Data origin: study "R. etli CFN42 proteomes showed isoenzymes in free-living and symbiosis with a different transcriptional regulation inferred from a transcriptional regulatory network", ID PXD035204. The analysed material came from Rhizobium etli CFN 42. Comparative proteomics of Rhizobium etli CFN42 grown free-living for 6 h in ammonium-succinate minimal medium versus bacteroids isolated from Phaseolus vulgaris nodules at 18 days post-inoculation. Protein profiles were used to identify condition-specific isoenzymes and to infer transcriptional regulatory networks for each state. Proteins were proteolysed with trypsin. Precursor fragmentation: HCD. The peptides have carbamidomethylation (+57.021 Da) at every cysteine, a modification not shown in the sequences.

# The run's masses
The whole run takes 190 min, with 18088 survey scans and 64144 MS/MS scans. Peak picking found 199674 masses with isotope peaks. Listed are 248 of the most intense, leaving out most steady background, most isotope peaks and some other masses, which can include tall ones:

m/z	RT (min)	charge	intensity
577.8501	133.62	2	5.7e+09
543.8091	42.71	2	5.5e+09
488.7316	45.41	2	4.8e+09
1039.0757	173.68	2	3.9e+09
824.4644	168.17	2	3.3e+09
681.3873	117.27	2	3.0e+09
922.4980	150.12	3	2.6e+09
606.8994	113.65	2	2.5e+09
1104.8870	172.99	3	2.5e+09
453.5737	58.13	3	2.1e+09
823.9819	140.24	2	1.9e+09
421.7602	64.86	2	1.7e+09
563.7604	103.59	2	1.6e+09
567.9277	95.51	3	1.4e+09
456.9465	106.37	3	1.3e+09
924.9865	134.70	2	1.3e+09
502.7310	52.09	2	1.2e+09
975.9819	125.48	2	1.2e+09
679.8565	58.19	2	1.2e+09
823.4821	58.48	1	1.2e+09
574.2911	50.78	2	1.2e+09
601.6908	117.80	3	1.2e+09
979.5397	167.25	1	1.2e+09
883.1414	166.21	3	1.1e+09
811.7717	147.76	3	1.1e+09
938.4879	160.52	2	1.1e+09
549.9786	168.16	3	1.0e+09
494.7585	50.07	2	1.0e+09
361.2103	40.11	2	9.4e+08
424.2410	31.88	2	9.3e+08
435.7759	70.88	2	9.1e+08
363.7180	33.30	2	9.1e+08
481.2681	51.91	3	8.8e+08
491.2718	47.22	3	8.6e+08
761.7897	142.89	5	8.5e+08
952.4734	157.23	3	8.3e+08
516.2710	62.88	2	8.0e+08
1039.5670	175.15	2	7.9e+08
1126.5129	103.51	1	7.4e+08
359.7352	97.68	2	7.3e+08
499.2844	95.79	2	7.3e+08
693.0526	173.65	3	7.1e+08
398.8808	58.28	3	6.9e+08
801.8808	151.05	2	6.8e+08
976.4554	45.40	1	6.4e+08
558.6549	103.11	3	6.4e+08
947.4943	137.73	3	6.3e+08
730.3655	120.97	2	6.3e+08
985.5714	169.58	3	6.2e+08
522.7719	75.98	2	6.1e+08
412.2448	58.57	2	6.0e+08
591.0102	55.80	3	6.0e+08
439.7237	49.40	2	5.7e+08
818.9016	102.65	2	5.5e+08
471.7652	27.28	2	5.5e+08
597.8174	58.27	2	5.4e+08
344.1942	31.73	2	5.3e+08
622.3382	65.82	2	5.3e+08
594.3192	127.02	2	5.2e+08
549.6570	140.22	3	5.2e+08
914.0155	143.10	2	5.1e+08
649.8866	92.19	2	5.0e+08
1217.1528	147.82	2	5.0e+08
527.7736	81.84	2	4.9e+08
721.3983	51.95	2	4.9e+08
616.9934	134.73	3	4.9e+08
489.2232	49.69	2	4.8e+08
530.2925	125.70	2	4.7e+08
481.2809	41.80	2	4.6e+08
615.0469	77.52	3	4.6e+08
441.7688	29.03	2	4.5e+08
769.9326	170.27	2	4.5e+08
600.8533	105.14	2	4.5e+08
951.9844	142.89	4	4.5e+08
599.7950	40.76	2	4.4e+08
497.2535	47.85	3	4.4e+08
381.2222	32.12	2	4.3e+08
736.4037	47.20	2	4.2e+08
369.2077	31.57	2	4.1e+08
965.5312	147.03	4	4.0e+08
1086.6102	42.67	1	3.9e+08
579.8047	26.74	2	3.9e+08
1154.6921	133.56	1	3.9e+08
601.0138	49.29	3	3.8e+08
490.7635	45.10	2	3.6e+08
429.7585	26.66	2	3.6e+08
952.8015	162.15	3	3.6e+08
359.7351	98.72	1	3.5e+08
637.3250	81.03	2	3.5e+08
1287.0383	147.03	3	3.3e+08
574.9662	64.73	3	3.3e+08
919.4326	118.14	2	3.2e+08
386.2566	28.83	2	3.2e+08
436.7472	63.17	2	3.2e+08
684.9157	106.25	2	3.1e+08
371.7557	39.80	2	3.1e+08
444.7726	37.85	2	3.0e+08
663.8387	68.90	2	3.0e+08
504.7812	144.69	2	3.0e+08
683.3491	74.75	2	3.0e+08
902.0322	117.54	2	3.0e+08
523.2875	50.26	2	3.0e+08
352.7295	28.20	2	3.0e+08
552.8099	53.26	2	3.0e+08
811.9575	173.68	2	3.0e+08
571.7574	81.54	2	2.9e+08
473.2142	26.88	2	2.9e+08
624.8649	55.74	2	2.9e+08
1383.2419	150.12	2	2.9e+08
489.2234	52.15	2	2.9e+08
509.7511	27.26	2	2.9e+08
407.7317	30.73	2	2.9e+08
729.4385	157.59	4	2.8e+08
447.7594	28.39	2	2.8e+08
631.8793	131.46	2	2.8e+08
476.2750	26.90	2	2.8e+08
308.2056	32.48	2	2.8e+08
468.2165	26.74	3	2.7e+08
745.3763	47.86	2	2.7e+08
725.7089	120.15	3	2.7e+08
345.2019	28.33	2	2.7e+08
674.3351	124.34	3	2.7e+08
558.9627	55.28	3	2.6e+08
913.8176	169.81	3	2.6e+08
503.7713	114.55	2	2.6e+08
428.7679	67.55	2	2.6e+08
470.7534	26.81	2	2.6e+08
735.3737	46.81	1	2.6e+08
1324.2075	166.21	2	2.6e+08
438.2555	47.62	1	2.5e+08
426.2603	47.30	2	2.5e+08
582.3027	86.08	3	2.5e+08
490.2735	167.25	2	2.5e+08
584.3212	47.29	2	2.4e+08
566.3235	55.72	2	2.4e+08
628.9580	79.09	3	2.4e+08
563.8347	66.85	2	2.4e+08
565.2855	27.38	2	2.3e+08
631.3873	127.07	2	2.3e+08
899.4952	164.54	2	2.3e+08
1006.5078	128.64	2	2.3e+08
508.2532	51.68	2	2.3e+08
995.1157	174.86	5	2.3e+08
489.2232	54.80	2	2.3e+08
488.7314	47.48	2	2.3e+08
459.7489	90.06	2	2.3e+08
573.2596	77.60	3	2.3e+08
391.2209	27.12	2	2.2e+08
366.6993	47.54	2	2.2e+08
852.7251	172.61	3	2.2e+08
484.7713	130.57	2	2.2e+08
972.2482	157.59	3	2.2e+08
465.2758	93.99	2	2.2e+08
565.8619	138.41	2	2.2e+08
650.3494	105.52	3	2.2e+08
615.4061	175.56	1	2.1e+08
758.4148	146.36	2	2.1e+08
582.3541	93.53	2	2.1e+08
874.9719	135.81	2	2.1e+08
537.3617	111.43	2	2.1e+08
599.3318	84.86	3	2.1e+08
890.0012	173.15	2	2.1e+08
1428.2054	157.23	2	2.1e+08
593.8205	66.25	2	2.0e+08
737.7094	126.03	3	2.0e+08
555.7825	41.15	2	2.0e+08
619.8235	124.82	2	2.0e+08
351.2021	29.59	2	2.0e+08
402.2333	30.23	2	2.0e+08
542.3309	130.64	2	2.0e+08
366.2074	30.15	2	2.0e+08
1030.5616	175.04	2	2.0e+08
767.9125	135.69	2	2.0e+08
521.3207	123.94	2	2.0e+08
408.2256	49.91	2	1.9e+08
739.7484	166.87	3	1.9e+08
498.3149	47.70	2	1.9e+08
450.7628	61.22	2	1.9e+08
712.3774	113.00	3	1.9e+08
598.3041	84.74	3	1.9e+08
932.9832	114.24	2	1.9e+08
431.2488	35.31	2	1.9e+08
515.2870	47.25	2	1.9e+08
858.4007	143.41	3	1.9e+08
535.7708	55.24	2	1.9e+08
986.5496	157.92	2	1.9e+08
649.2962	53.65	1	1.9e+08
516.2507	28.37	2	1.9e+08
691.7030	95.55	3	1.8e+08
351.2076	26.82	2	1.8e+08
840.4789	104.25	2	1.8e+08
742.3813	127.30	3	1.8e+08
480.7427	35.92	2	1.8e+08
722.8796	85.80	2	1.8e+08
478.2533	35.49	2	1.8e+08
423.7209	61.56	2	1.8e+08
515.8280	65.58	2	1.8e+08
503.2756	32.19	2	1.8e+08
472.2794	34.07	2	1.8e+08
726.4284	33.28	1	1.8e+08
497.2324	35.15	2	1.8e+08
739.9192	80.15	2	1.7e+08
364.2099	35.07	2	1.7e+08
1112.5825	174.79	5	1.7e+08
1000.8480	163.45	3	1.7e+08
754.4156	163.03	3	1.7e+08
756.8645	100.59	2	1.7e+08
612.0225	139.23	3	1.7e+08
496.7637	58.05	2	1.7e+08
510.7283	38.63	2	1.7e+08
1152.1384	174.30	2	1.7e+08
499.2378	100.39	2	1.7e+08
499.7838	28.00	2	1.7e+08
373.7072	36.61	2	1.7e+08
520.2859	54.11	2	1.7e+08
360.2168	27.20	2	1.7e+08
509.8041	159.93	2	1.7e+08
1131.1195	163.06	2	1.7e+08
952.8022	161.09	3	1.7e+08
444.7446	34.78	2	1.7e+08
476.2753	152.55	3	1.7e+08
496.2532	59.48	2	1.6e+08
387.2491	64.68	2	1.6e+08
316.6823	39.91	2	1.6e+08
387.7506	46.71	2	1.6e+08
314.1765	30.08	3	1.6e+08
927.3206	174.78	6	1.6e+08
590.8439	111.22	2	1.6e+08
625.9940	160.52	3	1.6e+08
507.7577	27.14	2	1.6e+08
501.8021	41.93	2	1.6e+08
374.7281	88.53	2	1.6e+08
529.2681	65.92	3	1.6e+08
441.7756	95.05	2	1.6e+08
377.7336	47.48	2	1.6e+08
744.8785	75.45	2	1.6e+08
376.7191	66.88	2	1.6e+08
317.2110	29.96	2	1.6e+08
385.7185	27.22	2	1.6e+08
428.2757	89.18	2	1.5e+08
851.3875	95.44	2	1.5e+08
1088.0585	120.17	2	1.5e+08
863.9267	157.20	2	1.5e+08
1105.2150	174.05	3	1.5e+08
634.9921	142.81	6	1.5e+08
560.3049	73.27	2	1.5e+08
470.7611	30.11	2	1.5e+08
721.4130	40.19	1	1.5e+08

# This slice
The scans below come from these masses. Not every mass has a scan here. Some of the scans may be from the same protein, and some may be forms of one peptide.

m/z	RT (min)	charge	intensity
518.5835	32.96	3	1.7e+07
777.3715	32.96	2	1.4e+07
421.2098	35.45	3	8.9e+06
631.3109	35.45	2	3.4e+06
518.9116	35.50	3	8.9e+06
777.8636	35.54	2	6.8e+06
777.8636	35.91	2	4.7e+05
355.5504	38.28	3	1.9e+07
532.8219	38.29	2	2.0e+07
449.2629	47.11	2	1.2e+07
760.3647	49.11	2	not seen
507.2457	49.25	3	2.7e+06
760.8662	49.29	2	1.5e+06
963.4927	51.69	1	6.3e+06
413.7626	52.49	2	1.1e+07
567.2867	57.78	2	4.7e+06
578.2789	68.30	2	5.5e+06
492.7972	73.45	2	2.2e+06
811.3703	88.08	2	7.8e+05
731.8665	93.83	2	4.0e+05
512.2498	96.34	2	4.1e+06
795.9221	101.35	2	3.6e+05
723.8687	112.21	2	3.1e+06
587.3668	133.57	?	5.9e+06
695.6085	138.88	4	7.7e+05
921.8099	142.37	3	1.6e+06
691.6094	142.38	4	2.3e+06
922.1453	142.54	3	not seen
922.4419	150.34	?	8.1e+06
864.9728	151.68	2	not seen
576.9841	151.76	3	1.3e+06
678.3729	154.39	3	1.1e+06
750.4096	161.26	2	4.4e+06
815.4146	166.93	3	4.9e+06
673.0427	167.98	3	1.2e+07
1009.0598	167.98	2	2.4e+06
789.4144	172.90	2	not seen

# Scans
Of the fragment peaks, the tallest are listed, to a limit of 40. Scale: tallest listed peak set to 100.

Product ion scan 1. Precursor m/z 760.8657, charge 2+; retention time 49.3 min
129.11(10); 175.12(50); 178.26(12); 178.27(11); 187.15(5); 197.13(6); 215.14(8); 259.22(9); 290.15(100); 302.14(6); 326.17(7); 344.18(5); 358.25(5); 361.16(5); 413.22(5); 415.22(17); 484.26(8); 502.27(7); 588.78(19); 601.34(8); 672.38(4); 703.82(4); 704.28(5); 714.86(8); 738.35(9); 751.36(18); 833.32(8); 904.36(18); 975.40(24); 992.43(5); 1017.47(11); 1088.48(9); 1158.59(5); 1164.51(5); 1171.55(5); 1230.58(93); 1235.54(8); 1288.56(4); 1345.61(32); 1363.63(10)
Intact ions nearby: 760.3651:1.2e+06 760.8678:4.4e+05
Peak assignments:
ion	m/z
y1 +R	175.12
y2 +D	290.15
y8	992.43
y10++ +AL	588.78
y12++ +TE	703.82
b2 +LT	215.14
b3 +E	344.18
b4 +A	415.22
b11	1230.58
b12 +D	1345.61
y5-NH3	704.28
y6-NH3	833.32
y7-NH3	904.36
y8-NH3	975.40
y9-NH3	1088.48
y11-NH3	1288.56
b2-H2O	197.13
b3-H2O	326.17
a2	187.15
p-H2O++	751.36
TEA internal	302.14
Likeliest peptide: LTEALAAECRDDR with an M+1 precursor
Estimated confidence: confident
Protein: 3-oxoacyl-[acyl-carrier protein] reductase protein (RHE_CH03727, Q2K3V4)

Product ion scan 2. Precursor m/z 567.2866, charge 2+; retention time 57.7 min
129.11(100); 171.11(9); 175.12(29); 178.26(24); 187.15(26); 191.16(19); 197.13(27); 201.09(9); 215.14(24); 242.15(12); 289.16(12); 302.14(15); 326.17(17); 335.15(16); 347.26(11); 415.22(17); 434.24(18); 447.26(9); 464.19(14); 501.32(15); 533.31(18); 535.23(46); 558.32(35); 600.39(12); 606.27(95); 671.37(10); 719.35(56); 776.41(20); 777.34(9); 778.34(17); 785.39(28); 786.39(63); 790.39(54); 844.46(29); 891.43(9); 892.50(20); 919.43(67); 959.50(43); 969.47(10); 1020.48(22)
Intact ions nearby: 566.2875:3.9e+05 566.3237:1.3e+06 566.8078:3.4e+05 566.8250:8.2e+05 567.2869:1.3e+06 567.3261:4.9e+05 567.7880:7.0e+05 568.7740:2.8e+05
Peak assignments:
ion	m/z
y1 +R	175.12
y2 +C	335.15
y3 +E	464.19
y4 +A	535.23
y5 +A	606.27
y6 +L	719.35
y7 +A	790.39
y8 +E	919.43
y9 +T	1020.48
b2 +LT	215.14
b4 +EA	415.22
b2-H2O	197.13
b3-H2O	326.17
a2	187.15
EA internal	201.09
TEA internal	302.14
Likeliest peptide: LTEALAAECR
Estimated confidence: confident
Protein: 3-oxoacyl-[acyl-carrier protein] reductase protein (RHE_CH03727, Q2K3V4)

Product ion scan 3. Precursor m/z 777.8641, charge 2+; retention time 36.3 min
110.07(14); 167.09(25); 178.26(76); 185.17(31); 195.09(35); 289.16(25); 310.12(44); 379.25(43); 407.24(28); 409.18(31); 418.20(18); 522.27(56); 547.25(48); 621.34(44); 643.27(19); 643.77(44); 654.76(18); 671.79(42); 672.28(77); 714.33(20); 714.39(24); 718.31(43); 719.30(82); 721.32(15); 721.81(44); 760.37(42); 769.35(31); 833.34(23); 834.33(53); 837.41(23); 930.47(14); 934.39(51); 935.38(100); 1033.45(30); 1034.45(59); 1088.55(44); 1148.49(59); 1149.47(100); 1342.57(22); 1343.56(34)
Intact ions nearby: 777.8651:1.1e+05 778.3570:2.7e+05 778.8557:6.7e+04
Peak assignments:
ion	m/z
y3 +GGR	289.16
y4 +E	418.20
y5 +E	547.25
y7 +GN	718.31
y8 +N[Deamidated]	833.34
y9 +T	934.39
y10 +V	1033.45
y11 +D	1148.49
y12++ +H	643.27
y13 +G	1342.57
y13++	671.79
y14++ +V	721.32
b4	407.24
b5 +D	522.27
b6 +V	621.34
b8 +TN[Deamidated]	837.41
a2	185.17
a4	379.25
p-NH3++	769.35
GHD internal	310.12
VGHD internal	409.18
immonium H	110.07
Likeliest peptide: IVGHDVTN[Deamidated]GNEEGGR
Estimated confidence: probable
Alternatives: IVGHDVTNGN[Deamidated]EEGGR (unlikely)
Protein: Fructose ABC transporter, substrate-binding protein (frcB, Q2KD00)

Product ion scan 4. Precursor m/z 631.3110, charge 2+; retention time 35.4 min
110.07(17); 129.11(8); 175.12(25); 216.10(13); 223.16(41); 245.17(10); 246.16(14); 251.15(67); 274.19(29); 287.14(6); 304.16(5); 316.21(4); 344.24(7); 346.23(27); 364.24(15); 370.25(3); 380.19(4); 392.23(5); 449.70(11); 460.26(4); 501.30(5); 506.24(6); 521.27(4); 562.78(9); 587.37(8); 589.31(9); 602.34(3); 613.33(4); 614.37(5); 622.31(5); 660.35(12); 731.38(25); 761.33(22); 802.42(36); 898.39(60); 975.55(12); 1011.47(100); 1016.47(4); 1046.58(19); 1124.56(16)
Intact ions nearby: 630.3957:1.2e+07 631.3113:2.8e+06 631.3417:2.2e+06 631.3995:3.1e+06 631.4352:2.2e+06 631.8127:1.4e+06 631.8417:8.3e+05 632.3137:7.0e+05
Peak assignments:
ion	m/z
y1 +R	175.12
y2 +A	246.16
y6	761.33
y7 +H	898.39
y7++	449.70
y8 +L	1011.47
y8++	506.24
y9 +L	1124.56
y9++	562.78
b2 +HL	251.15
b3 +L	364.24
b4 +H	501.30
b8	1016.47
b3-H2O	346.23
a2	223.16
p-H2O++	622.31
LHE internal	380.19
immonium H	110.07
Likeliest peptide: HLLHEPCEAR
Estimated confidence: confident
Protein: Hypothetical conserved protein (RHE_PD00072, Q8KL03)

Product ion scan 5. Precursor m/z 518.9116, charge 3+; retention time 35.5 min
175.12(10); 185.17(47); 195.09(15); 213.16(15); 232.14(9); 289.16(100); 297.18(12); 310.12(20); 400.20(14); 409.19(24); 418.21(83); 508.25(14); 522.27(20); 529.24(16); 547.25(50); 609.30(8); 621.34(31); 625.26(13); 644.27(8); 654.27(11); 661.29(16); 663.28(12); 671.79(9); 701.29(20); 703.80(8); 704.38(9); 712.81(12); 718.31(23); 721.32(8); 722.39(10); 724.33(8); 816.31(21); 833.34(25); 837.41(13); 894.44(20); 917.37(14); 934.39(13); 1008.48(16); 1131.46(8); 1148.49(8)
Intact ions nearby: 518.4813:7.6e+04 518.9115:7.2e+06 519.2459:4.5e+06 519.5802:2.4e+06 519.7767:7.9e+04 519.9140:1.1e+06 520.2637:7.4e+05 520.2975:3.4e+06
The same neutral mass as scan 3, in a different charge state. Shared peaks include scan 3's y4, y5, y7, y8, y9, y11, y13++ and y14++.
Peak assignments:
ion	m/z
y1 +R	175.12
y2 +G	232.14
y3 +G	289.16
y4 +E	418.21
y5 +E	547.25
y6 +N	661.29
y7 +G	718.31
y8 +N[Deamidated]	833.34
y9 +T	934.39
y11 +DV	1148.49
y13++ +GH	671.79
y14++ +V	721.32
b2 +IV	213.16
b5 +GHD	522.27
b6 +V	621.34
b7 +T	722.39
b8 +N[Deamidated]	837.41
b9 +G	894.44
b10 +N	1008.48
y4-H2O	400.20
y5-H2O	529.24
y6-NH3	644.27
y7-NH3	701.29
y8-NH3	816.31
y9-NH3	917.37
y11-NH3	1131.46
y13-NH3++	663.28
y14-NH3++	712.81
b7-H2O	704.38
a2	185.17
GH internal	195.09
GHD internal	310.12
VGHD internal	409.19
Likeliest peptide: IVGHDVTN[Deamidated]GNEEGGR
Estimated confidence: confident
Protein: Fructose ABC transporter, substrate-binding protein (frcB, Q2KD00)

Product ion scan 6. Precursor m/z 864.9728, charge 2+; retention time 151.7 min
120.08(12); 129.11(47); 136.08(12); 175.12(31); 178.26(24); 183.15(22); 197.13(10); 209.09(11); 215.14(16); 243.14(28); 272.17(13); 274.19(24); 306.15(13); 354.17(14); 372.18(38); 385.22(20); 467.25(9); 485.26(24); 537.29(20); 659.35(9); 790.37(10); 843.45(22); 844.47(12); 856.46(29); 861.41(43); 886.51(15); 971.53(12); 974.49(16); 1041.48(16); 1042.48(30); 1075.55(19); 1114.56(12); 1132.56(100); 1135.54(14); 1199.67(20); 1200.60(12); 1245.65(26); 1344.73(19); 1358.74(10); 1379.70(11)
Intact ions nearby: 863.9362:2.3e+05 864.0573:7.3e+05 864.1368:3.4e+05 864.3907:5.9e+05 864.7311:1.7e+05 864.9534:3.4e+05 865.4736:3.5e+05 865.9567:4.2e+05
Peak assignments:
ion	m/z
y1 +R	175.12
y7	886.51
y11	1344.73
b3 +RLD	385.22
b7	843.45
b10 +EVE	1200.60
p-NH3++	856.46
Likeliest peptide: RLDMLVDEVELIQR
Estimated confidence: probable
Protein: Dihydroxy-acid dehydratase protein (ilvDc, Q2K192)
Another precursor seems to contribute: EIELIGTIAQSADDVR (2+), giving b2 243.14, y2 274.19, b3 372.18, b4 485.26, y7 790.37, y8 861.41, y9 974.49, y10 1075.55, y11 1132.56, y12 1245.65, y13 1358.74

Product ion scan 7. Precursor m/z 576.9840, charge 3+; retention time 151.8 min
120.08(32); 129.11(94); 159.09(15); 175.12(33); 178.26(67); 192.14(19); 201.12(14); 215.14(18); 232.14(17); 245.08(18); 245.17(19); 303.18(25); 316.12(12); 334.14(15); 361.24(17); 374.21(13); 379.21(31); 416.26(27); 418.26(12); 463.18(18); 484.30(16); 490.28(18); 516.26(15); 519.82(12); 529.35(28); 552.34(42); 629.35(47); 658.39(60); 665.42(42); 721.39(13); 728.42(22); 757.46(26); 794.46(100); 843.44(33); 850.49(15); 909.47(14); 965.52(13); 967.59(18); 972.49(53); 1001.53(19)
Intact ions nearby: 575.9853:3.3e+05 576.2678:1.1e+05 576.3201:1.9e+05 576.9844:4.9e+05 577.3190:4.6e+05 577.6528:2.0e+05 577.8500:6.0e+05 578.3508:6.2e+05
Peak assignments:
ion	m/z
y1 +R	175.12
y2 +Q	303.18
y3 +I	416.26
y4 +L	529.35
y5 +E	658.39
y6 +V	757.46
y8 +DE	1001.53
b4	516.26
b5 +L	629.35
b6 +V	728.42
b7 +D	843.44
b8 +E	972.49
DE internal	245.08
Likeliest peptide: RLDMLVDEVELIQR
Estimated confidence: confident
Protein: Dihydroxy-acid dehydratase protein (ilvDc, Q2K192)

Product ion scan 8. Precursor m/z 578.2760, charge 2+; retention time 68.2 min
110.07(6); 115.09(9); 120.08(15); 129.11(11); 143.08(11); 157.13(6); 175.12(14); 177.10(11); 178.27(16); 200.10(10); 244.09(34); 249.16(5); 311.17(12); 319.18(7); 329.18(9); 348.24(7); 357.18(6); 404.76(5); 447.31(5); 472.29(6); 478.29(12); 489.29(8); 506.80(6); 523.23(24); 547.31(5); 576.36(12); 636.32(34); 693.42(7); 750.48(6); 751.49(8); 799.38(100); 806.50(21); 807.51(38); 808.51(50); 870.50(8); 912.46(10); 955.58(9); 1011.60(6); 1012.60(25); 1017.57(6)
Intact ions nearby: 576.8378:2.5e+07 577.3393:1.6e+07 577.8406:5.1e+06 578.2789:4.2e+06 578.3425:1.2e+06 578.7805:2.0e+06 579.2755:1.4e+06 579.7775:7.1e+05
Peak assignments:
ion	m/z
y1 +R	175.12
y4 +CST	523.23
y5 +I	636.32
y6 +Y	799.38
y7 +I	912.46
b3 +GDA	244.09
b4 +I	357.18
a4	329.18
Likeliest peptide: GDAIYICSTR
Estimated confidence: probable
Protein: Hypothetical conserved protein (RHE_PD00072, Q8KL03)

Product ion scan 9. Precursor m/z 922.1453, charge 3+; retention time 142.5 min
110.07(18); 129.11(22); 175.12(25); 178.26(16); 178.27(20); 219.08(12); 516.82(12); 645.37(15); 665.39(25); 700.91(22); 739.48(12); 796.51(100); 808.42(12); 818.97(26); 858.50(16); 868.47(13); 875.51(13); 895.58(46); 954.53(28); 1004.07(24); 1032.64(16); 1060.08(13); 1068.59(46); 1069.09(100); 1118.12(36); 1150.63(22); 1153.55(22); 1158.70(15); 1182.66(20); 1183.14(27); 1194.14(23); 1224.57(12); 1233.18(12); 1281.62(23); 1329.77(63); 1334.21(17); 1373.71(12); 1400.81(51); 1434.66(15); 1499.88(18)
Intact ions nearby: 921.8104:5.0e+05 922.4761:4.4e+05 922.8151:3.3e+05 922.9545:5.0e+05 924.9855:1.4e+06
Peak assignments:
ion	m/z
y1 +R	175.12
y7	739.48
y8 +G	796.51
y9 +V	895.58
y10 +H	1032.64
y10++	516.82
y13 +PEA	1329.77
y13++	665.39
y14 +A	1400.81
y14++	700.91
y15 +V	1499.88
y16++ +H	818.97
y17++ +L	875.51
y21++	1069.09
y22++ +Y	1150.63
y23++ +S	1194.14
b2 +MS	219.08
b14	1434.66
y21-H2O++	1060.08
immonium H	110.07
Likeliest peptide: MSGTSYGACVLHVAPEAHVGGPLALLR with an M+1 precursor
Estimated confidence: confident
Protein: Dihydroxy-acid dehydratase protein (ilvDc, Q2K192)

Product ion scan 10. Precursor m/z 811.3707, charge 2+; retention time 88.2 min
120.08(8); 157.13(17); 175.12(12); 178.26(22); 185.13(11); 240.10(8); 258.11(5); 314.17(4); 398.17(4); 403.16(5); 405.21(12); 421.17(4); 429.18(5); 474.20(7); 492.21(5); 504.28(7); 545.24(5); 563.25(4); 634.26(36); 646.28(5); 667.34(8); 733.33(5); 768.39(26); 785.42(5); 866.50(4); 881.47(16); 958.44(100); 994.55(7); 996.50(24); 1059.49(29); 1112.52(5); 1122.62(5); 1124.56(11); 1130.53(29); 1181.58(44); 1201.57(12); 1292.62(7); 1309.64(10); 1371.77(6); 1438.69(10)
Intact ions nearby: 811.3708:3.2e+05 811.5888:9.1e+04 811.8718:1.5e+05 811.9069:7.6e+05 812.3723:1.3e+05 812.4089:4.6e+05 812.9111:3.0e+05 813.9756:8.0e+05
Peak assignments:
ion	m/z
y1 +R	175.12
y5	634.26
y6 +V	733.33
y8 +PQ	958.44
y9 +T	1059.49
y10 +A	1130.53
y11 +A	1201.57
b4	421.17
b5 +A	492.21
b6 +A	563.25
y10-H2O	1112.52
b4-H2O	403.16
b5-H2O	474.20
b6-H2O	545.24
b7-H2O	646.28
immonium F	120.08
Likeliest peptide: GDFTAATPQVPSCDR
Estimated confidence: confident
Protein: Hypothetical conserved protein (RHE_PD00072, Q8KL03)

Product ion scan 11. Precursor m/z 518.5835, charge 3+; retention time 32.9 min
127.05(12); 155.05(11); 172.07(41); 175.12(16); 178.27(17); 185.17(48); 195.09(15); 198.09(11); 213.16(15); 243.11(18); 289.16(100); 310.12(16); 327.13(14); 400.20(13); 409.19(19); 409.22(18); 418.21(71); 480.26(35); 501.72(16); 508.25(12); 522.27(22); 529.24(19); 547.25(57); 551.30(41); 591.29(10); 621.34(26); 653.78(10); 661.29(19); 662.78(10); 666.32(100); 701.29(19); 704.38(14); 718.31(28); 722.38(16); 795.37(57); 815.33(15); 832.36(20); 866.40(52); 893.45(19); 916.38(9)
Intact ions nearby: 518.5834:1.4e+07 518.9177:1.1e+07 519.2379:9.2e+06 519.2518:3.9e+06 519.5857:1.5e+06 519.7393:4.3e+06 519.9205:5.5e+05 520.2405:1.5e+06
Compared with scan 5, this peptide measures about 0.98 Da lighter. Shared peaks include that scan's b6, b7, y1, y3, y4, y5, y6 and y7. Shifted by that mass: scan 5's b9 to 893.45, y8 to 832.36.
Peak assignments:
ion	m/z
y1 +R	175.12
y3 +GG	289.16
y4 +E	418.21
y5 +E	547.25
y6 +N	661.29
y7 +G	718.31
y8 +N	832.36
b2 +IV	213.16
b5 +GHD	522.27
b6 +V	621.34
b7 +T	722.38
b9 +NG	893.45
y4-H2O	400.20
y5-H2O	529.24
y7-NH3	701.29
y8-NH3	815.33
y9-NH3	916.38
y13-NH3++	662.78
b7-H2O	704.38
a2	185.17
GH internal	195.09
GHD internal	310.12
VGHD internal	409.19
Likeliest peptide: IVGHDVTNGNEEGGR
Estimated confidence: confident
Protein: Fructose ABC transporter, substrate-binding protein (frcB, Q2KD00)
Another precursor seems to contribute: GNAEDAAYAR (2+), giving b2 172.07, b3 243.11, y3 409.22, y4 480.26, y5 551.30, y6 666.32, y7 795.37, y8 866.40

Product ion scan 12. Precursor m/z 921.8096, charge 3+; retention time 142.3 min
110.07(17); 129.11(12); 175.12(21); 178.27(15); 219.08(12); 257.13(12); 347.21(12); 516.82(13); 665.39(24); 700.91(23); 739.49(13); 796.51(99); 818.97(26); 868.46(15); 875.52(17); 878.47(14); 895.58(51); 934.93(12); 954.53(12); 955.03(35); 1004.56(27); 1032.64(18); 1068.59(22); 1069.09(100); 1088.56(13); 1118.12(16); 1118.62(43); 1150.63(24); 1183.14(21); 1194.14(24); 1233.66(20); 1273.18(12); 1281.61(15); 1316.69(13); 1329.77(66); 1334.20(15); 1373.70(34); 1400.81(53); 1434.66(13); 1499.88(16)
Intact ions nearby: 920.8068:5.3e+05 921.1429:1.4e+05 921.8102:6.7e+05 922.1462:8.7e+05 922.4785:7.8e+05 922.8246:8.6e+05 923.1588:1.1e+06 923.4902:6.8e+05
Peak assignments:
ion	m/z
y1 +R	175.12
y7	739.49
y8 +G	796.51
y9 +V	895.58
y10 +H	1032.64
y10++	516.82
y13 +PEA	1329.77
y13++	665.39
y14 +A	1400.81
y14++	700.91
y15 +V	1499.88
y16++ +H	818.97
y17++ +L	875.52
y21++	1069.09
y22++ +Y	1150.63
y23++ +S	1194.14
y25++ +GT	1273.18
y26++ +S	1316.69
b2 +MS	219.08
b14	1434.66
b18++	934.93
immonium H	110.07
Likeliest peptide: MSGTSYGACVLHVAPEAHVGGPLALLR
Estimated confidence: confident
Protein: Dihydroxy-acid dehydratase protein (ilvDc, Q2K192)

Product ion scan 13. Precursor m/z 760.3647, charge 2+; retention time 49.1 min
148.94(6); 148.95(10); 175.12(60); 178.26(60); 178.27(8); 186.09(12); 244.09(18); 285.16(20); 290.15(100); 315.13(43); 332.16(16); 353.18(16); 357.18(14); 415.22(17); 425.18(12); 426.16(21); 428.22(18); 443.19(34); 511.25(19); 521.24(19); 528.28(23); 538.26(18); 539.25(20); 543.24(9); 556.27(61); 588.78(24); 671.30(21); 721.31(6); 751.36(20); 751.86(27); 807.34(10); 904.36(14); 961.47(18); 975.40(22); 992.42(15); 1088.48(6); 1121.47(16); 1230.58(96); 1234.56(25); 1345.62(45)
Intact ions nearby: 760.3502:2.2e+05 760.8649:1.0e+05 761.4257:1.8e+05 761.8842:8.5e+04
Compared with scan 2, the neutral mass is about 386.16 Da heavier. Recurring here: that scan's b4 and y1. Shifted by that mass: that scan's y2 to 721.31 (y5 here), y5 to 992.42 (y8 here).
Peak assignments:
ion	m/z
y1 +R	175.12
y2 +D	290.15
y5 +CRD	721.31
y8 +AAE	992.42
y10++ +AL	588.78
b4	415.22
b11	1230.58
b12 +D	1345.62
y7-NH3	904.36
y8-NH3	975.40
y9-NH3	1088.48
p-H2O++	751.36
p-H2O++ isotope	751.86
Likeliest peptide: LTEALAAECRDDR
Estimated confidence: confident
Protein: 3-oxoacyl-[acyl-carrier protein] reductase protein (RHE_CH03727, Q2K3V4)

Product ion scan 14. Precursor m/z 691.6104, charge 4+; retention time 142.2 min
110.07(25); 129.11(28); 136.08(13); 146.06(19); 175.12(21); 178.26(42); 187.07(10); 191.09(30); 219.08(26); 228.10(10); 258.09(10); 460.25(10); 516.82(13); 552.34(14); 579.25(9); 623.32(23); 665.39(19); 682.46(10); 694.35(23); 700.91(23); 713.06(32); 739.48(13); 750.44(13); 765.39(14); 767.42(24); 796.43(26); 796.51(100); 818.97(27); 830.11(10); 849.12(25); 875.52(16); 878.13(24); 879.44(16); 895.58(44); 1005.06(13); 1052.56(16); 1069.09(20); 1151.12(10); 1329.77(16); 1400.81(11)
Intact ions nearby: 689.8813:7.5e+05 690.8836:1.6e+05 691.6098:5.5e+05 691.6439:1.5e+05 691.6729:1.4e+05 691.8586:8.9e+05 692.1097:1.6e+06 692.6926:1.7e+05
The same neutral mass as scan 12, at another charge and at about the same time. Shared peaks include that scan's y10++, y13, y13++, y14, y14++, y16++, y17++ and y21++.
Peak assignments:
ion	m/z
y1 +R	175.12
y6	682.46
y7 +G	739.48
y8 +G	796.51
y9 +V	895.58
y10++ +H	516.82
y11++ +A	552.34
y13 +PE	1329.77
y13++	665.39
y14 +A	1400.81
y14++	700.91
y15++ +V	750.44
y16++ +H	818.97
y17++ +L	875.52
y19++ +CV	1005.06
y21++ +GA	1069.09
y21+++	713.06
y22+++ +Y	767.42
y23+++ +S	796.43
y24+++ +T	830.11
y25+++ +G	849.12
y26+++ +S	878.13
b2 +MS	219.08
b3-H2O	258.09
a2	191.09
immonium H	110.07
immonium Y	136.08
Likeliest peptide: MSGTSYGACVLHVAPEAHVGGPLALLR
Estimated confidence: confident
Protein: Dihydroxy-acid dehydratase protein (ilvDc, Q2K192)

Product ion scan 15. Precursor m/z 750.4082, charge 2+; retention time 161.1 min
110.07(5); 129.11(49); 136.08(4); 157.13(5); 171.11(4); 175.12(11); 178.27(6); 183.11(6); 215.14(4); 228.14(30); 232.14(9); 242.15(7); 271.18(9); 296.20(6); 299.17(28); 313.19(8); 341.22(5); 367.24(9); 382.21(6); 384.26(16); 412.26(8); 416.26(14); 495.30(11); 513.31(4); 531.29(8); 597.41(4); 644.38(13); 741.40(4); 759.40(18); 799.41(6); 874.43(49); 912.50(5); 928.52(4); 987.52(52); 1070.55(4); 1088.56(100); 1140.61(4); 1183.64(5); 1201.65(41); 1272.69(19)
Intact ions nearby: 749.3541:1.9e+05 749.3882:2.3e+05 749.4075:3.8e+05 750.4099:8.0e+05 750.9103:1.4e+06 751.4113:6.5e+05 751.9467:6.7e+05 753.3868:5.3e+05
Peak assignments:
ion	m/z
y1 +R	175.12
y2 +G	232.14
y4 +AL	416.26
y5 +D	531.29
y6 +L	644.38
y7 +D	759.40
y8 +D	874.43
y9 +L	987.52
y10 +T	1088.56
y11 +L	1201.65
y12 +A	1272.69
b3 +AGV	228.14
b4 +A	299.17
b5 +L	412.26
b6 +T	513.31
y10-H2O	1070.55
y11-H2O	1183.64
b6-H2O	495.30
a4	271.18
a5	384.26
VA internal	171.11
LT internal	215.14
ALG internal	242.15
GVAL internal	341.22
Likeliest peptide: AGVALTLDDLDALGR
Estimated confidence: confident
Protein: Dihydroxy-acid dehydratase protein (ilvDc, Q2K192)

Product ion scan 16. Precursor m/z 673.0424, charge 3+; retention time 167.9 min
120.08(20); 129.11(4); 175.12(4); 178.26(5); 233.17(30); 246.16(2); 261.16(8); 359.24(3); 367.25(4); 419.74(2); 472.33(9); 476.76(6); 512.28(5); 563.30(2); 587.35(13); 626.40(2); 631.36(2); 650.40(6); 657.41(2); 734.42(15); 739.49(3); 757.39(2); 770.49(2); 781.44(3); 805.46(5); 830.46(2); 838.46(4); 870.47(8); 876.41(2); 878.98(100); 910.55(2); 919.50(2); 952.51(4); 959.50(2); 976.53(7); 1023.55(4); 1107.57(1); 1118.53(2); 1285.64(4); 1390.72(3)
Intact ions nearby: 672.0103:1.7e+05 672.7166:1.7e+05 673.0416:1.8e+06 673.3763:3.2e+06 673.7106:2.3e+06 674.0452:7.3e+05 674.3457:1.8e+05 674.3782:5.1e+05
Peak assignments:
ion	m/z
y1 +R	175.12
y2 +A	246.16
y3 +L	359.24
y4 +L	472.33
y5 +D	587.35
y6 +F	734.42
y7 +A	805.46
y8 +N	919.50
y9 +G	976.53
y10 +M	1107.57
y13 +PSV	1390.72
y15++ +IR	830.46
y16++ +P	878.98
b2 +FL	261.16
b8	910.55
y9-NH3	959.50
y16-NH3++	870.47
a2	233.17
PIR internal	367.25
PIRPSV internal	650.40
immonium F	120.08
Likeliest peptide: FLPIRPSVMGNAFDLLAR
Estimated confidence: confident
Protein: Hypothetical conserved protein (RHE_PD00072, Q8KL03)

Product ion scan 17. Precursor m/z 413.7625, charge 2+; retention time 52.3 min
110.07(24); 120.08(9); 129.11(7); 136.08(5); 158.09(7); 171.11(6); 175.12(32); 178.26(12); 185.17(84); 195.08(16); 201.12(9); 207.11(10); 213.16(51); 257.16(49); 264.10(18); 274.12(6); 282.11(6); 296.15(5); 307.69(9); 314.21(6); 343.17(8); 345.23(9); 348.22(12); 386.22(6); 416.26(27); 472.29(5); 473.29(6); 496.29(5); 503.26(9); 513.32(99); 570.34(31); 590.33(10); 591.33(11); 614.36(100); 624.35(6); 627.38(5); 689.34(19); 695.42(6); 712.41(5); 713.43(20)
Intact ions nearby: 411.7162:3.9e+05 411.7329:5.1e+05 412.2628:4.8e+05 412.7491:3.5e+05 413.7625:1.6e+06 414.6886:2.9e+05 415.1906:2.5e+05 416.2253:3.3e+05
Peak assignments:
ion	m/z
y1 +R	175.12
y3 +AV	345.23
y4 +A	416.26
y5 +P	513.32
y5++	257.16
y6 +T	614.36
y6++	307.69
y7 +V	713.43
b2 +IV	213.16
b3 +T	314.21
y1-NH3	158.09
y5-NH3	496.29
y7-H2O	695.42
y7-H2O++	348.22
a2	185.17
AV internal	171.11
VT internal	201.12
Likeliest peptide: IVTPAAVR
Estimated confidence: confident
Protein: Dihydroxy-acid dehydratase protein (ilvDc, Q2K192)

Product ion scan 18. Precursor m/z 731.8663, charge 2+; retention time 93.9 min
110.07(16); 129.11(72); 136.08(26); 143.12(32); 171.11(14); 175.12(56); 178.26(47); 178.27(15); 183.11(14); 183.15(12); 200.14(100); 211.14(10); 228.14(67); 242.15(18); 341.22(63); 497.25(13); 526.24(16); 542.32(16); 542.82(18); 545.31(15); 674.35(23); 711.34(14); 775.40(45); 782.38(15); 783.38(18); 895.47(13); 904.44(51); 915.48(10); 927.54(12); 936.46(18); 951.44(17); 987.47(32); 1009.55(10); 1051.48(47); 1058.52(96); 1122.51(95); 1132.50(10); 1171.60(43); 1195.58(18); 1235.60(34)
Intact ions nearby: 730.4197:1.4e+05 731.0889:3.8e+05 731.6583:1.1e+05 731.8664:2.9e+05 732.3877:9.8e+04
Peak assignments:
ion	m/z
y1 +R	175.12
y4 +EQI	545.31
y5 +E	674.35
y6 +T	775.40
y7 +E	904.44
y8 +M[Oxidation]	1051.48
y8++	526.24
y9 +A	1122.51
y10 +L	1235.60
b2 +NL	228.14
b3 +L	341.22
y8-CH4SO	987.47
y9-CH4SO	1058.52
y10-CH4SO	1171.60
a2	200.14
QI internal	242.15
Likeliest peptide: NLLAM[Oxidation]ETEEQIR
Estimated confidence: confident
Protein: Dihydroxy-acid dehydratase protein (ilvDc, Q2K192)

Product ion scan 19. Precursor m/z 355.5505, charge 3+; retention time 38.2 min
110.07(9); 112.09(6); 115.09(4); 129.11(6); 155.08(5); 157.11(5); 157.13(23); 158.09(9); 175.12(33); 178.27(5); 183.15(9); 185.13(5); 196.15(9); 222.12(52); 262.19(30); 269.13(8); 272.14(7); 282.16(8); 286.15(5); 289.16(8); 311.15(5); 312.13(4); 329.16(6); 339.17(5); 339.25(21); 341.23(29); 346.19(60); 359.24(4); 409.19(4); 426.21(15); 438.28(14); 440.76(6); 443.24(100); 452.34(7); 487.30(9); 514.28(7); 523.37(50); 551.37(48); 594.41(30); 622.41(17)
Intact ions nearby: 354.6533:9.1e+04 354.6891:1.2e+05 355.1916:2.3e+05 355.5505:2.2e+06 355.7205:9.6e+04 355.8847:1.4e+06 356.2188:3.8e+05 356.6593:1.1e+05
Peak assignments:
ion	m/z
y1 +R	175.12
y2 +N	289.16
y3 +G	346.19
y4 +P	443.24
y4++	222.12
y5 +A	514.28
y8++ +RPI	440.76
b2 +AI	185.13
b3 +R	341.23
b4 +P	438.28
b5 +I	551.37
b6 +A	622.41
y1-H2O	157.11
y1-NH3	158.09
y2-NH3	272.14
y3-NH3	329.16
y4-NH3	426.21
a2	157.13
a5	523.37
a6	594.41
PG internal	155.08
PGN internal	269.13
immonium R-NH3	112.09
Likeliest peptide: AIRPIAPGNR
Estimated confidence: confident
Protein: Ketal pyruvate transferase protein (pssM, Q2K5A7)

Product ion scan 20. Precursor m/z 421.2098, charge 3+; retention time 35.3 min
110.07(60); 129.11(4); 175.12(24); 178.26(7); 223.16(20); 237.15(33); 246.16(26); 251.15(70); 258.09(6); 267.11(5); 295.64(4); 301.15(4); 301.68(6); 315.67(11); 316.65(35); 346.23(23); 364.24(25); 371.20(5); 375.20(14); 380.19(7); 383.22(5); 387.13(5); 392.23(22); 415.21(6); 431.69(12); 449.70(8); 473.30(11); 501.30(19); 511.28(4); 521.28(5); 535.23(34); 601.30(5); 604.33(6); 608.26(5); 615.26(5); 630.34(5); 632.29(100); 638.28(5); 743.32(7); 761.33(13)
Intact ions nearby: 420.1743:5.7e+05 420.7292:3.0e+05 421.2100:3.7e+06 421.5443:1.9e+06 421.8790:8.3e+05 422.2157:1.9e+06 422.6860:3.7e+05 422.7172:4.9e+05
Same neutral mass as scan 4, at another charge and at about the same time. The peaks in common include that scan's b2, b3, b4, y1, y2, y6 and y7++.
Peak assignments:
ion	m/z
y1 +R	175.12
y2 +A	246.16
y3 +E	375.20
y4 +C	535.23
y5 +P	632.29
y5++	316.65
y6 +E	761.33
y7++ +H	449.70
b2 +HL	251.15
b3 +L	364.24
b4 +H	501.30
b5 +E	630.34
b5++	315.67
y5-NH3	615.26
y6-H2O	743.32
b3-H2O	346.23
a2	223.16
a4	473.30
p-H2O+++	415.21
PC internal	258.09
HE internal	267.11
LHE internal	380.19
EPC internal	387.13
immonium H	110.07
Likeliest peptide: HLLHEPCEAR
Estimated confidence: confident
Protein: Hypothetical conserved protein (RHE_PD00072, Q8KL03)

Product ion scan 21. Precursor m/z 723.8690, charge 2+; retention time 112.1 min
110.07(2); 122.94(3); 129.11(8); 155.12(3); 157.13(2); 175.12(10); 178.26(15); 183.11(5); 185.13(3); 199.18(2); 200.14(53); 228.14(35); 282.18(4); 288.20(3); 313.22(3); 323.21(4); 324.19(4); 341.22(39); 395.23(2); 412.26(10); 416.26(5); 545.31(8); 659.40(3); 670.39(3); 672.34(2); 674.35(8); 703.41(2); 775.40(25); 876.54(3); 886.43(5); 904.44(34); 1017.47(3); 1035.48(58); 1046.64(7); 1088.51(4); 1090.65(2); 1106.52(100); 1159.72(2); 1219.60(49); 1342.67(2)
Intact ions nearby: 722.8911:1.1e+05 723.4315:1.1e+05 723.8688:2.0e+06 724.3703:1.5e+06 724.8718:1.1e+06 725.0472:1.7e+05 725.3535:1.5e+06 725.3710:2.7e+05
Compared with scan 18, the neutral mass is about 15.99 Da lighter. Shared peaks include scan 18's b2, b3, y1, y4, y5, y6 and y7. Moved by the same mass: that scan's y8 to 1035.48, y9 to 1106.52, y10 to 1219.60.
Peak assignments:
ion	m/z
y1 +R	175.12
y2 +I	288.20
y3 +Q	416.26
y4 +E	545.31
y5 +E	674.35
y6 +T	775.40
y7 +E	904.44
y8 +M	1035.48
y9 +A	1106.52
y10 +L	1219.60
b2 +NL	228.14
b3 +L	341.22
b4 +A	412.26
b6 +ME	672.34
y7-H2O	886.43
y8-H2O	1017.47
y9-H2O	1088.51
b3-H2O	323.21
b3-NH3	324.19
b4-NH3	395.23
a2	200.14
a3	313.22
LA-CO internal	157.13
LA internal	185.13
Likeliest peptide: NLLAMETEEQIR
Estimated confidence: confident
Protein: Dihydroxy-acid dehydratase protein (ilvDc, Q2K192)

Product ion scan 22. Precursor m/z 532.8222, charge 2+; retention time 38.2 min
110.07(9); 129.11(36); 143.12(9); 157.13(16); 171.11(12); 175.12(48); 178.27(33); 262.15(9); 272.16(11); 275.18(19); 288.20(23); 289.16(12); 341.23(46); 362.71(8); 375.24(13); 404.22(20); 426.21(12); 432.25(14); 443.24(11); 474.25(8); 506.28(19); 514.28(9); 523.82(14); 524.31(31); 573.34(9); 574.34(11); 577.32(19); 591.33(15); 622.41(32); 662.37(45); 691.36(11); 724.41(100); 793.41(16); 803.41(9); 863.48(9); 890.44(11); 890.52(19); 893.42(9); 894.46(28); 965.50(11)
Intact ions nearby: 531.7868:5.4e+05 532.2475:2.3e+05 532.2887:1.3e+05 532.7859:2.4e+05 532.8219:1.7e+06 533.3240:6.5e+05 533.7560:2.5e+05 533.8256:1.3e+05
The same neutral mass as scan 19, at another charge and at about the same time. Recurring here: scan 19's b3, b6, y1, y2, y4 and y5.
Peak assignments:
ion	m/z
y1 +R	175.12
y2 +N	289.16
y4 +PG	443.24
y5 +A	514.28
y7 +PI	724.41
y7++	362.71
b3 +AIR	341.23
b6 +PIA	622.41
b9 +PGN	890.52
y4-NH3	426.21
y8-NH3	863.48
y8-NH3++	432.25
a2	157.13
p-H2O++	523.82
p-NH3++	524.31
Likeliest peptide: AIRPIAPGNR
Estimated confidence: confident
Protein: Ketal pyruvate transferase protein (pssM, Q2K5A7)
Another precursor seems to contribute: GDSNNAMLSR (2+), giving y2 262.15, y3 375.24, y4 506.28, y5 577.32, y6 691.36

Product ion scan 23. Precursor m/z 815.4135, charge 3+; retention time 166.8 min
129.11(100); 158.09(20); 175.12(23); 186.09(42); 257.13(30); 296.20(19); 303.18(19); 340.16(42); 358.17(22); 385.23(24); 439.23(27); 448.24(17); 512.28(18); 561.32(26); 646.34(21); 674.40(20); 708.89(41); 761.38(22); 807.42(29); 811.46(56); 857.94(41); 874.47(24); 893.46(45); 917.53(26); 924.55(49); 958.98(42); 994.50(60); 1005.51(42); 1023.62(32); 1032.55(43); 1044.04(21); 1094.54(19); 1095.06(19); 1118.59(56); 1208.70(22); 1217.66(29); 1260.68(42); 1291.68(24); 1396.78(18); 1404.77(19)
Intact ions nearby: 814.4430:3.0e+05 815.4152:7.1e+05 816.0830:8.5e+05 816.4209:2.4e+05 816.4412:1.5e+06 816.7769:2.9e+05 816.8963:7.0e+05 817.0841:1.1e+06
Peak assignments:
ion	m/z
y1 +R	175.12
y4 +AMA	448.24
y5 +L	561.32
y6 +L	674.40
y7 +H	811.46
y8 +I	924.55
y9 +V	1023.62
y11 +NA	1208.70
y13 +ST	1396.78
y15++ +GC	807.42
y16++ +T	857.94
y17++ +A	893.46
y18++ +M	958.98
y19++ +A	994.50
y20++ +V	1044.04
b2 +NA	186.09
b3 +A	257.13
b4 +T	358.17
b4-H2O	340.16
b5-H2O	439.23
a2	158.09
Likeliest peptide: NAATVAMATGCSTNAVIHLLAMAR
Estimated confidence: confident
Protein: Dihydroxy-acid dehydratase protein (ilvDc, Q2K192)

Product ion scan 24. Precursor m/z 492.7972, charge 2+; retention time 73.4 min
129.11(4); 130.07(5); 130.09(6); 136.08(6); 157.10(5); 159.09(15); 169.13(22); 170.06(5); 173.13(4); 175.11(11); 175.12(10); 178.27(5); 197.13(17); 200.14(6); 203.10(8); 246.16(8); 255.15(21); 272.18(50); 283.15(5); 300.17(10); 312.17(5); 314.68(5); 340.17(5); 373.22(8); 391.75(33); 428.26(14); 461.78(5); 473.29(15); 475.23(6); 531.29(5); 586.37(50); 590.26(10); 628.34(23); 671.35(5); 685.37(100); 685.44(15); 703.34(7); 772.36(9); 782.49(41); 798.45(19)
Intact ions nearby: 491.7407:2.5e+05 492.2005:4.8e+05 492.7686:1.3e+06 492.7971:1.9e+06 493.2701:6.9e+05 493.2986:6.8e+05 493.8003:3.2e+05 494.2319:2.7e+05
Peak assignments:
ion	m/z
y1 +R	175.12
y4 +ANI	473.29
y5 +I	586.37
y6 +V	685.44
y7 +P	782.49
y7++	391.75
b2 +TT	203.10
a2	175.11
Likeliest peptide: TTPVIANIR
Estimated confidence: confident
Protein: Dihydroxy-acid dehydratase protein (ilvDc, Q2K192)

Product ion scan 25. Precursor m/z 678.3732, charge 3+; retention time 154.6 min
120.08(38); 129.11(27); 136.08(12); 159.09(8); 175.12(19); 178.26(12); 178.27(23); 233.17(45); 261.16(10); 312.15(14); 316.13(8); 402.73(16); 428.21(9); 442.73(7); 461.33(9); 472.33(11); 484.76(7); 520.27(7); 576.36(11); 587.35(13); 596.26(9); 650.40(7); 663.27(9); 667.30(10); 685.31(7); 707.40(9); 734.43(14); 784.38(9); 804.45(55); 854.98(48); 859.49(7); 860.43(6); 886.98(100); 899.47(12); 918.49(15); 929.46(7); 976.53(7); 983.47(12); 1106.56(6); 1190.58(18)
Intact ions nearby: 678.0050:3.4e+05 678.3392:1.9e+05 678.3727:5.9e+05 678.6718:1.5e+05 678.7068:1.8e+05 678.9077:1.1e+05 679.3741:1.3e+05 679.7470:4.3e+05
Relative to scan 16, this peptide measures about 15.99 Da heavier. Shared peaks include that scan's b2, y1, y4, y5, y6 and y9. Moved by the same mass, divided by the ion's charge: scan 16's y16++ to 886.98.
Peak assignments:
ion	m/z
y1 +R	175.12
y4 +LLA	472.33
y5 +D	587.35
y6 +F	734.43
y9 +GNA	976.53
y16++	886.98
b2 +FL	261.16
y16-CH4SO++	854.98
a2	233.17
PIRPSV internal	650.40
immonium F	120.08
Likeliest peptide: FLPIRPSVM[Oxidation]GNAFDLLAR
Estimated confidence: probable
Protein: Hypothetical conserved protein (RHE_PD00072, Q8KL03)

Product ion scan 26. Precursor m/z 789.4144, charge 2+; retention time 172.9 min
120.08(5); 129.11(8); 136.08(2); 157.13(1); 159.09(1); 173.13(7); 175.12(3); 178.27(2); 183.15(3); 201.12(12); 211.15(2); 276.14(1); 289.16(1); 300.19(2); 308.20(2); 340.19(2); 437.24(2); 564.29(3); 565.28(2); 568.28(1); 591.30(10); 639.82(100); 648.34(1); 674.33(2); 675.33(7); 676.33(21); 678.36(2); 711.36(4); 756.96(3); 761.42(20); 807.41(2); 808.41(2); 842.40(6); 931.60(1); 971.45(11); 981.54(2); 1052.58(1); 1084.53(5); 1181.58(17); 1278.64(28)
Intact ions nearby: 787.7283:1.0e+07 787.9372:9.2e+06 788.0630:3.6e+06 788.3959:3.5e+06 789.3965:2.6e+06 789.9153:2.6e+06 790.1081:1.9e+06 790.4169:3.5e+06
Peak assignments:
ion	m/z
y1 +R	175.12
y5	564.29
y6 +F	711.36
y7 +M	842.40
y8 +E	971.45
y9 +I	1084.53
y10 +P	1181.58
y10++	591.30
y11 +P	1278.64
y11++	639.82
b2 +SL	201.12
b3 +V	300.19
a2	173.13
PI-CO internal	183.15
PI internal	211.15
PPI internal	308.20
PIE internal	340.19
PPIE internal	437.24
PPIEM internal	568.28
immonium F	120.08
Likeliest peptide: SLVPPIEMFGFGQR
Estimated confidence: confident
Protein: Hypothetical conserved protein (RHE_PD00072, Q8KL03)

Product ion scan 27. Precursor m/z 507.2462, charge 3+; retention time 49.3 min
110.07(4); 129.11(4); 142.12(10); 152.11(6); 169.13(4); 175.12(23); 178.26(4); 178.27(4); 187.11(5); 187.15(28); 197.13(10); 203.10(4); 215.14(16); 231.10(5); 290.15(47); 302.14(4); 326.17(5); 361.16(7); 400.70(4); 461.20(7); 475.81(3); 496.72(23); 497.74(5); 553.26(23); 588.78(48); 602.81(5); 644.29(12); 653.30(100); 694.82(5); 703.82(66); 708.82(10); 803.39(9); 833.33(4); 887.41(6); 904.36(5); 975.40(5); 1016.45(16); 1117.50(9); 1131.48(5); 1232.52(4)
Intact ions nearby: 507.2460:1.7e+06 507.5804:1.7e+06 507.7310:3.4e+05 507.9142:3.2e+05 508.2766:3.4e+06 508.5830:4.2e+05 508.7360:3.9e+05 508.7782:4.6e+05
The same neutral mass as scan 13, at another charge and at about the same time. The peaks in common include that scan's y1, y2 and y10++.
Peak assignments:
ion	m/z
y1 +R	175.12
y2 +D	290.15
y5++ +CRD	361.16
y7++ +AE	461.20
y8++ +A	496.72
y9++ +L	553.26
y10++ +A	588.78
y11++ +E	653.30
y12++ +T	703.82
b2 +LT	215.14
y6-NH3	833.33
y7-NH3	904.36
y8-NH3	975.40
y11-H2O++	644.29
y12-H2O++	694.82
b2-H2O	197.13
b3-H2O	326.17
a2	187.15
TE-CO internal	203.10
TE internal	231.10
TEA internal	302.14
Likeliest peptide: LTEALAAECRDDR
Estimated confidence: confident
Protein: 3-oxoacyl-[acyl-carrier protein] reductase protein (RHE_CH03727, Q2K3V4)

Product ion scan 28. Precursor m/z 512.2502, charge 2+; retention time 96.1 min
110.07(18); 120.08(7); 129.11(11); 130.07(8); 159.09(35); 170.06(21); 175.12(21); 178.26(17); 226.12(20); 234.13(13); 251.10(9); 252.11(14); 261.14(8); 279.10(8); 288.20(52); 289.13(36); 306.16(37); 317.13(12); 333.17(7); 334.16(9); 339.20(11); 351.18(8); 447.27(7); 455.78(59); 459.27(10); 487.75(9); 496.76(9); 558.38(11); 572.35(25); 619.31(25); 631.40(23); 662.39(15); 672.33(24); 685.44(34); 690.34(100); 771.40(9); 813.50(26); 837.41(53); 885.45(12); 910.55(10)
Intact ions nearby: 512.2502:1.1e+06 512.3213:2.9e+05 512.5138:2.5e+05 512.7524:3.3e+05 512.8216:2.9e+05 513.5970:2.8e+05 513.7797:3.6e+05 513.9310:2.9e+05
Peak assignments:
ion	m/z
y1 +R	175.12
y2 +L	288.20
y5 +SED	619.31
y6 +A	690.34
y7 +F	837.41
b2 +WF	334.16
y6-H2O	672.33
a2	306.16
immonium F	120.08
immonium W	159.09
Likeliest peptide: WFASEDLR
Estimated confidence: confident
Protein: Dihydroxy-acid dehydratase protein (ilvDc, Q2K192)

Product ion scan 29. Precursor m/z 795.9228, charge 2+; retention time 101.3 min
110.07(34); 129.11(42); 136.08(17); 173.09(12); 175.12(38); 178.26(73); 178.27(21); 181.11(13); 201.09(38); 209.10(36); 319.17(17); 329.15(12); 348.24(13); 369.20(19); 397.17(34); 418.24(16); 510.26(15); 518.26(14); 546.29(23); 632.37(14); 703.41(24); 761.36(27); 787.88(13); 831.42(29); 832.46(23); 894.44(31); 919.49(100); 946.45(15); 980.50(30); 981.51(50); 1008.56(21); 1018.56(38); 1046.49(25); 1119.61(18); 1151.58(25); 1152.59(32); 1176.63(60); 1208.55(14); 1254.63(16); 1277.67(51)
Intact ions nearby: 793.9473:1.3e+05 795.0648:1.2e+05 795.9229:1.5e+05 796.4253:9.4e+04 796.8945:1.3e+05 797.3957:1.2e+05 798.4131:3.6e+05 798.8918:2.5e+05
Peak assignments:
ion	m/z
y1 +R	175.12
y3 +SG	319.17
y4 +V	418.24
y6 +TI	632.37
y7 +A	703.41
y8 +E	832.46
y9 +S	919.49
y10 +V	1018.56
y11 +T	1119.61
y12 +G	1176.63
y13 +T	1277.67
b2 +AE	201.09
a2	173.09
Likeliest peptide: AEITGTVSEATIVSGR
Estimated confidence: confident
Protein: Hypothetical conserved protein (RHE_PD00072, Q8KL03)
Another precursor seems to contribute: LNRFDDAVDELER (2+), giving y4 546.29, b6 761.36, y7 831.42, y8 946.45, b9 1046.49, y10 1208.55

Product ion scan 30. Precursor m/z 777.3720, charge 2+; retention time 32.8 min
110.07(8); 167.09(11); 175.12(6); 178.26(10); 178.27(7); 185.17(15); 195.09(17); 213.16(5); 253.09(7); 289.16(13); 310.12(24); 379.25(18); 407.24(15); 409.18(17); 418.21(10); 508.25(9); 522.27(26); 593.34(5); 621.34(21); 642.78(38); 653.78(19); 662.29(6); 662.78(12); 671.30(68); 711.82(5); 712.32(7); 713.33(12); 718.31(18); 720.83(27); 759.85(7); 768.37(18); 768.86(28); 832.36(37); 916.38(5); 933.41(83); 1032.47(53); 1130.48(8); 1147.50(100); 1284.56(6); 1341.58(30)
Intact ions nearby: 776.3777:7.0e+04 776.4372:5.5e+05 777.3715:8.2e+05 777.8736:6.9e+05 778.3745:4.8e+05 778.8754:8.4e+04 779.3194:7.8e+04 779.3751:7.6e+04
Same neutral mass as scan 11, in a different charge state and at about the same time. The peaks in common include scan 11's b2, b5, b6, y1, y3, y4, y7 and y8.
Peak assignments:
ion	m/z
y1 +R	175.12
y3 +GG	289.16
y4 +E	418.21
y7 +GNE	718.31
y8 +N	832.36
y9 +T	933.41
y10 +V	1032.47
y11 +D	1147.50
y12 +H	1284.56
y12++	642.78
y13 +G	1341.58
y13++	671.30
y14++ +V	720.83
b2 +IV	213.16
b4 +GH	407.24
b5 +D	522.27
b6 +V	621.34
y9-NH3	916.38
y11-NH3	1130.48
y13-H2O++	662.29
y13-NH3++	662.78
y14-H2O++	711.82
y14-NH3++	712.32
a2	185.17
a4	379.25
a6	593.34
p-H2O++	768.37
p-NH3++	768.86
GH-CO internal	167.09
GH internal	195.09
HD internal	253.09
GHD internal	310.12
VGHD internal	409.18
immonium H	110.07
Likeliest peptide: IVGHDVTNGNEEGGR
Estimated confidence: confident
Protein: Fructose ABC transporter, substrate-binding protein (frcB, Q2KD00)

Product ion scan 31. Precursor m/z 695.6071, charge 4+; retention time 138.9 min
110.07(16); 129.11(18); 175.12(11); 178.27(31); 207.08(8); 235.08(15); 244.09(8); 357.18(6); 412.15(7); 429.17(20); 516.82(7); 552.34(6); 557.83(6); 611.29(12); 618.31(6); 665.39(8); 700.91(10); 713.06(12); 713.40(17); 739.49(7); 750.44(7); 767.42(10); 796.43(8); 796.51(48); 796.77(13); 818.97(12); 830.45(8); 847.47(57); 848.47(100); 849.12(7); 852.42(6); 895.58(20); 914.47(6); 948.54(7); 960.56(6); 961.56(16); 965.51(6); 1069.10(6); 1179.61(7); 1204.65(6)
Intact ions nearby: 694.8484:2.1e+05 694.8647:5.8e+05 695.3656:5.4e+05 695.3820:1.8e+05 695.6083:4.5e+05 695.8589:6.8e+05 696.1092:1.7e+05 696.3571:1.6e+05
Relative to scan 14, this peptide measures about 15.99 Da heavier. The peaks in common include that scan's y14++, y15++, y16++, y21++, y21+++, y22+++, y23+++ and y25+++.
Peak assignments:
ion	m/z
y1 +R	175.12
y7	739.49
y8 +G	796.51
y9 +V	895.58
y10++ +H	516.82
y11++ +A	552.34
y13++ +PE	665.39
y14++ +A	700.91
y15++ +V	750.44
y16++ +H	818.97
y21++	1069.10
y21+++	713.06
y22+++ +Y	767.42
y23+++ +S	796.43
y25+++ +GT	849.12
b2 +M[Oxidation]S	235.08
a2	207.08
immonium H	110.07
y21+++ isotope	713.40
y23+++ isotope	796.77
Likeliest peptide: M[Oxidation]SGTSYGACVLHVAPEAHVGGPLALLR
Estimated confidence: confident
Protein: Dihydroxy-acid dehydratase protein (ilvDc, Q2K192)

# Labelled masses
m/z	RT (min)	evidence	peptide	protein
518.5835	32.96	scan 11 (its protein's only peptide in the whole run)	IVGHDVTNGNEEGGR	frcB (rests on one peptide)
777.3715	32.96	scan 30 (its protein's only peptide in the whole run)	IVGHDVTNGNEEGGR	frcB (rests on one peptide)
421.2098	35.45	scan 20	HLLHEPCEAR	Hypothetical conserved protein (Q8KL03)
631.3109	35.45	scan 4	HLLHEPCEAR	Hypothetical conserved protein (Q8KL03)
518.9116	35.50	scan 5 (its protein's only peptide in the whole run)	IVGHDVTN[Deamidated]GNEEGGR	frcB (rests on one peptide)
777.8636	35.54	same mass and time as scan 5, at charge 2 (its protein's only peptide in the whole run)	IVGHDVTN[Deamidated]GNEEGGR	frcB (rests on one peptide)
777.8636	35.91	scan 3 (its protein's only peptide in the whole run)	IVGHDVTN[Deamidated]GNEEGGR (site uncertain)	frcB (rests on one peptide)
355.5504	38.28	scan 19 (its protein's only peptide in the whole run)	AIRPIAPGNR	pssM (rests on one peptide)
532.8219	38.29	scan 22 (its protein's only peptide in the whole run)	AIRPIAPGNR	pssM (rests on one peptide)
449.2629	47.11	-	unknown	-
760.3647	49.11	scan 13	LTEALAAECRDDR	3-oxoacyl-[acyl-carrier protein] reductase protein (Q2K3V4)
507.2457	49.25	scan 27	LTEALAAECRDDR	3-oxoacyl-[acyl-carrier protein] reductase protein (Q2K3V4)
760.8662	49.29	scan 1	LTEALAAECRDDR with an M+1 precursor	3-oxoacyl-[acyl-carrier protein] reductase protein (Q2K3V4)
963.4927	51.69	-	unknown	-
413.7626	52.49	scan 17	IVTPAAVR	ilvDc
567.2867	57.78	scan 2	LTEALAAECR	3-oxoacyl-[acyl-carrier protein] reductase protein (Q2K3V4)
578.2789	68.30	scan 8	GDAIYICSTR	Hypothetical conserved protein (Q8KL03)
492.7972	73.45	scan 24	TTPVIANIR	ilvDc
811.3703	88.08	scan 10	GDFTAATPQVPSCDR	Hypothetical conserved protein (Q8KL03)
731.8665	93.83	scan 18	NLLAM[Oxidation]ETEEQIR	ilvDc
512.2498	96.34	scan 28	WFASEDLR	ilvDc
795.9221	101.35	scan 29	AEITGTVSEATIVSGR	Hypothetical conserved protein (Q8KL03)
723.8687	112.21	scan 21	NLLAMETEEQIR	ilvDc
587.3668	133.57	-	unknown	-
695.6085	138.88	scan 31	M[Oxidation]SGTSYGACVLHVAPEAHVGGPLALLR	ilvDc
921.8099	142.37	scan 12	MSGTSYGACVLHVAPEAHVGGPLALLR	ilvDc
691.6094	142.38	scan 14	MSGTSYGACVLHVAPEAHVGGPLALLR	ilvDc
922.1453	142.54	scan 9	MSGTSYGACVLHVAPEAHVGGPLALLR with an M+1 precursor	ilvDc
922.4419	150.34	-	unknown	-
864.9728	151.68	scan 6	RLDMLVDEVELIQR	ilvDc
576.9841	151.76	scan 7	RLDMLVDEVELIQR	ilvDc
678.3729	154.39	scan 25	FLPIRPSVM[Oxidation]GNAFDLLAR	Hypothetical conserved protein (Q8KL03)
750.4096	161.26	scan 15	AGVALTLDDLDALGR	ilvDc
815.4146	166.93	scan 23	NAATVAMATGCSTNAVIHLLAMAR	ilvDc
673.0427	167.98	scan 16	FLPIRPSVMGNAFDLLAR	Hypothetical conserved protein (Q8KL03)
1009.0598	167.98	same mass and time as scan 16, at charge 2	FLPIRPSVMGNAFDLLAR	Hypothetical conserved protein (Q8KL03)
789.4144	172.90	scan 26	SLVPPIEMFGFGQR	Hypothetical conserved protein (Q8KL03)

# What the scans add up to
- Scans 1, 2, 13 and 27: 2 peptides of 3-oxoacyl-[acyl-carrier protein] reductase protein (RHE_CH03727, Q2K3V4). These scans cover residues 163-175 of its 235 residues.
- Scans 4, 8, 10, 16, 20, 25, 26 and 29: 6 peptides of Hypothetical conserved protein (RHE_PD00072, Q8KL03). These scans cover residues 23-36, 53-70, 107-116, 137-146, 203-218 and 225-239 of its 377 residues.
- Scans 6, 7, 9, 12, 14, 15, 17, 18, 21, 23, 24, 28 and 31: 8 peptides of Dihydroxy-acid dehydratase protein (ilvDc, Q2K192). These scans cover residues 17-24, 104-115, 258-289, 291-314, 479-505 and 518-531 of its 580 residues.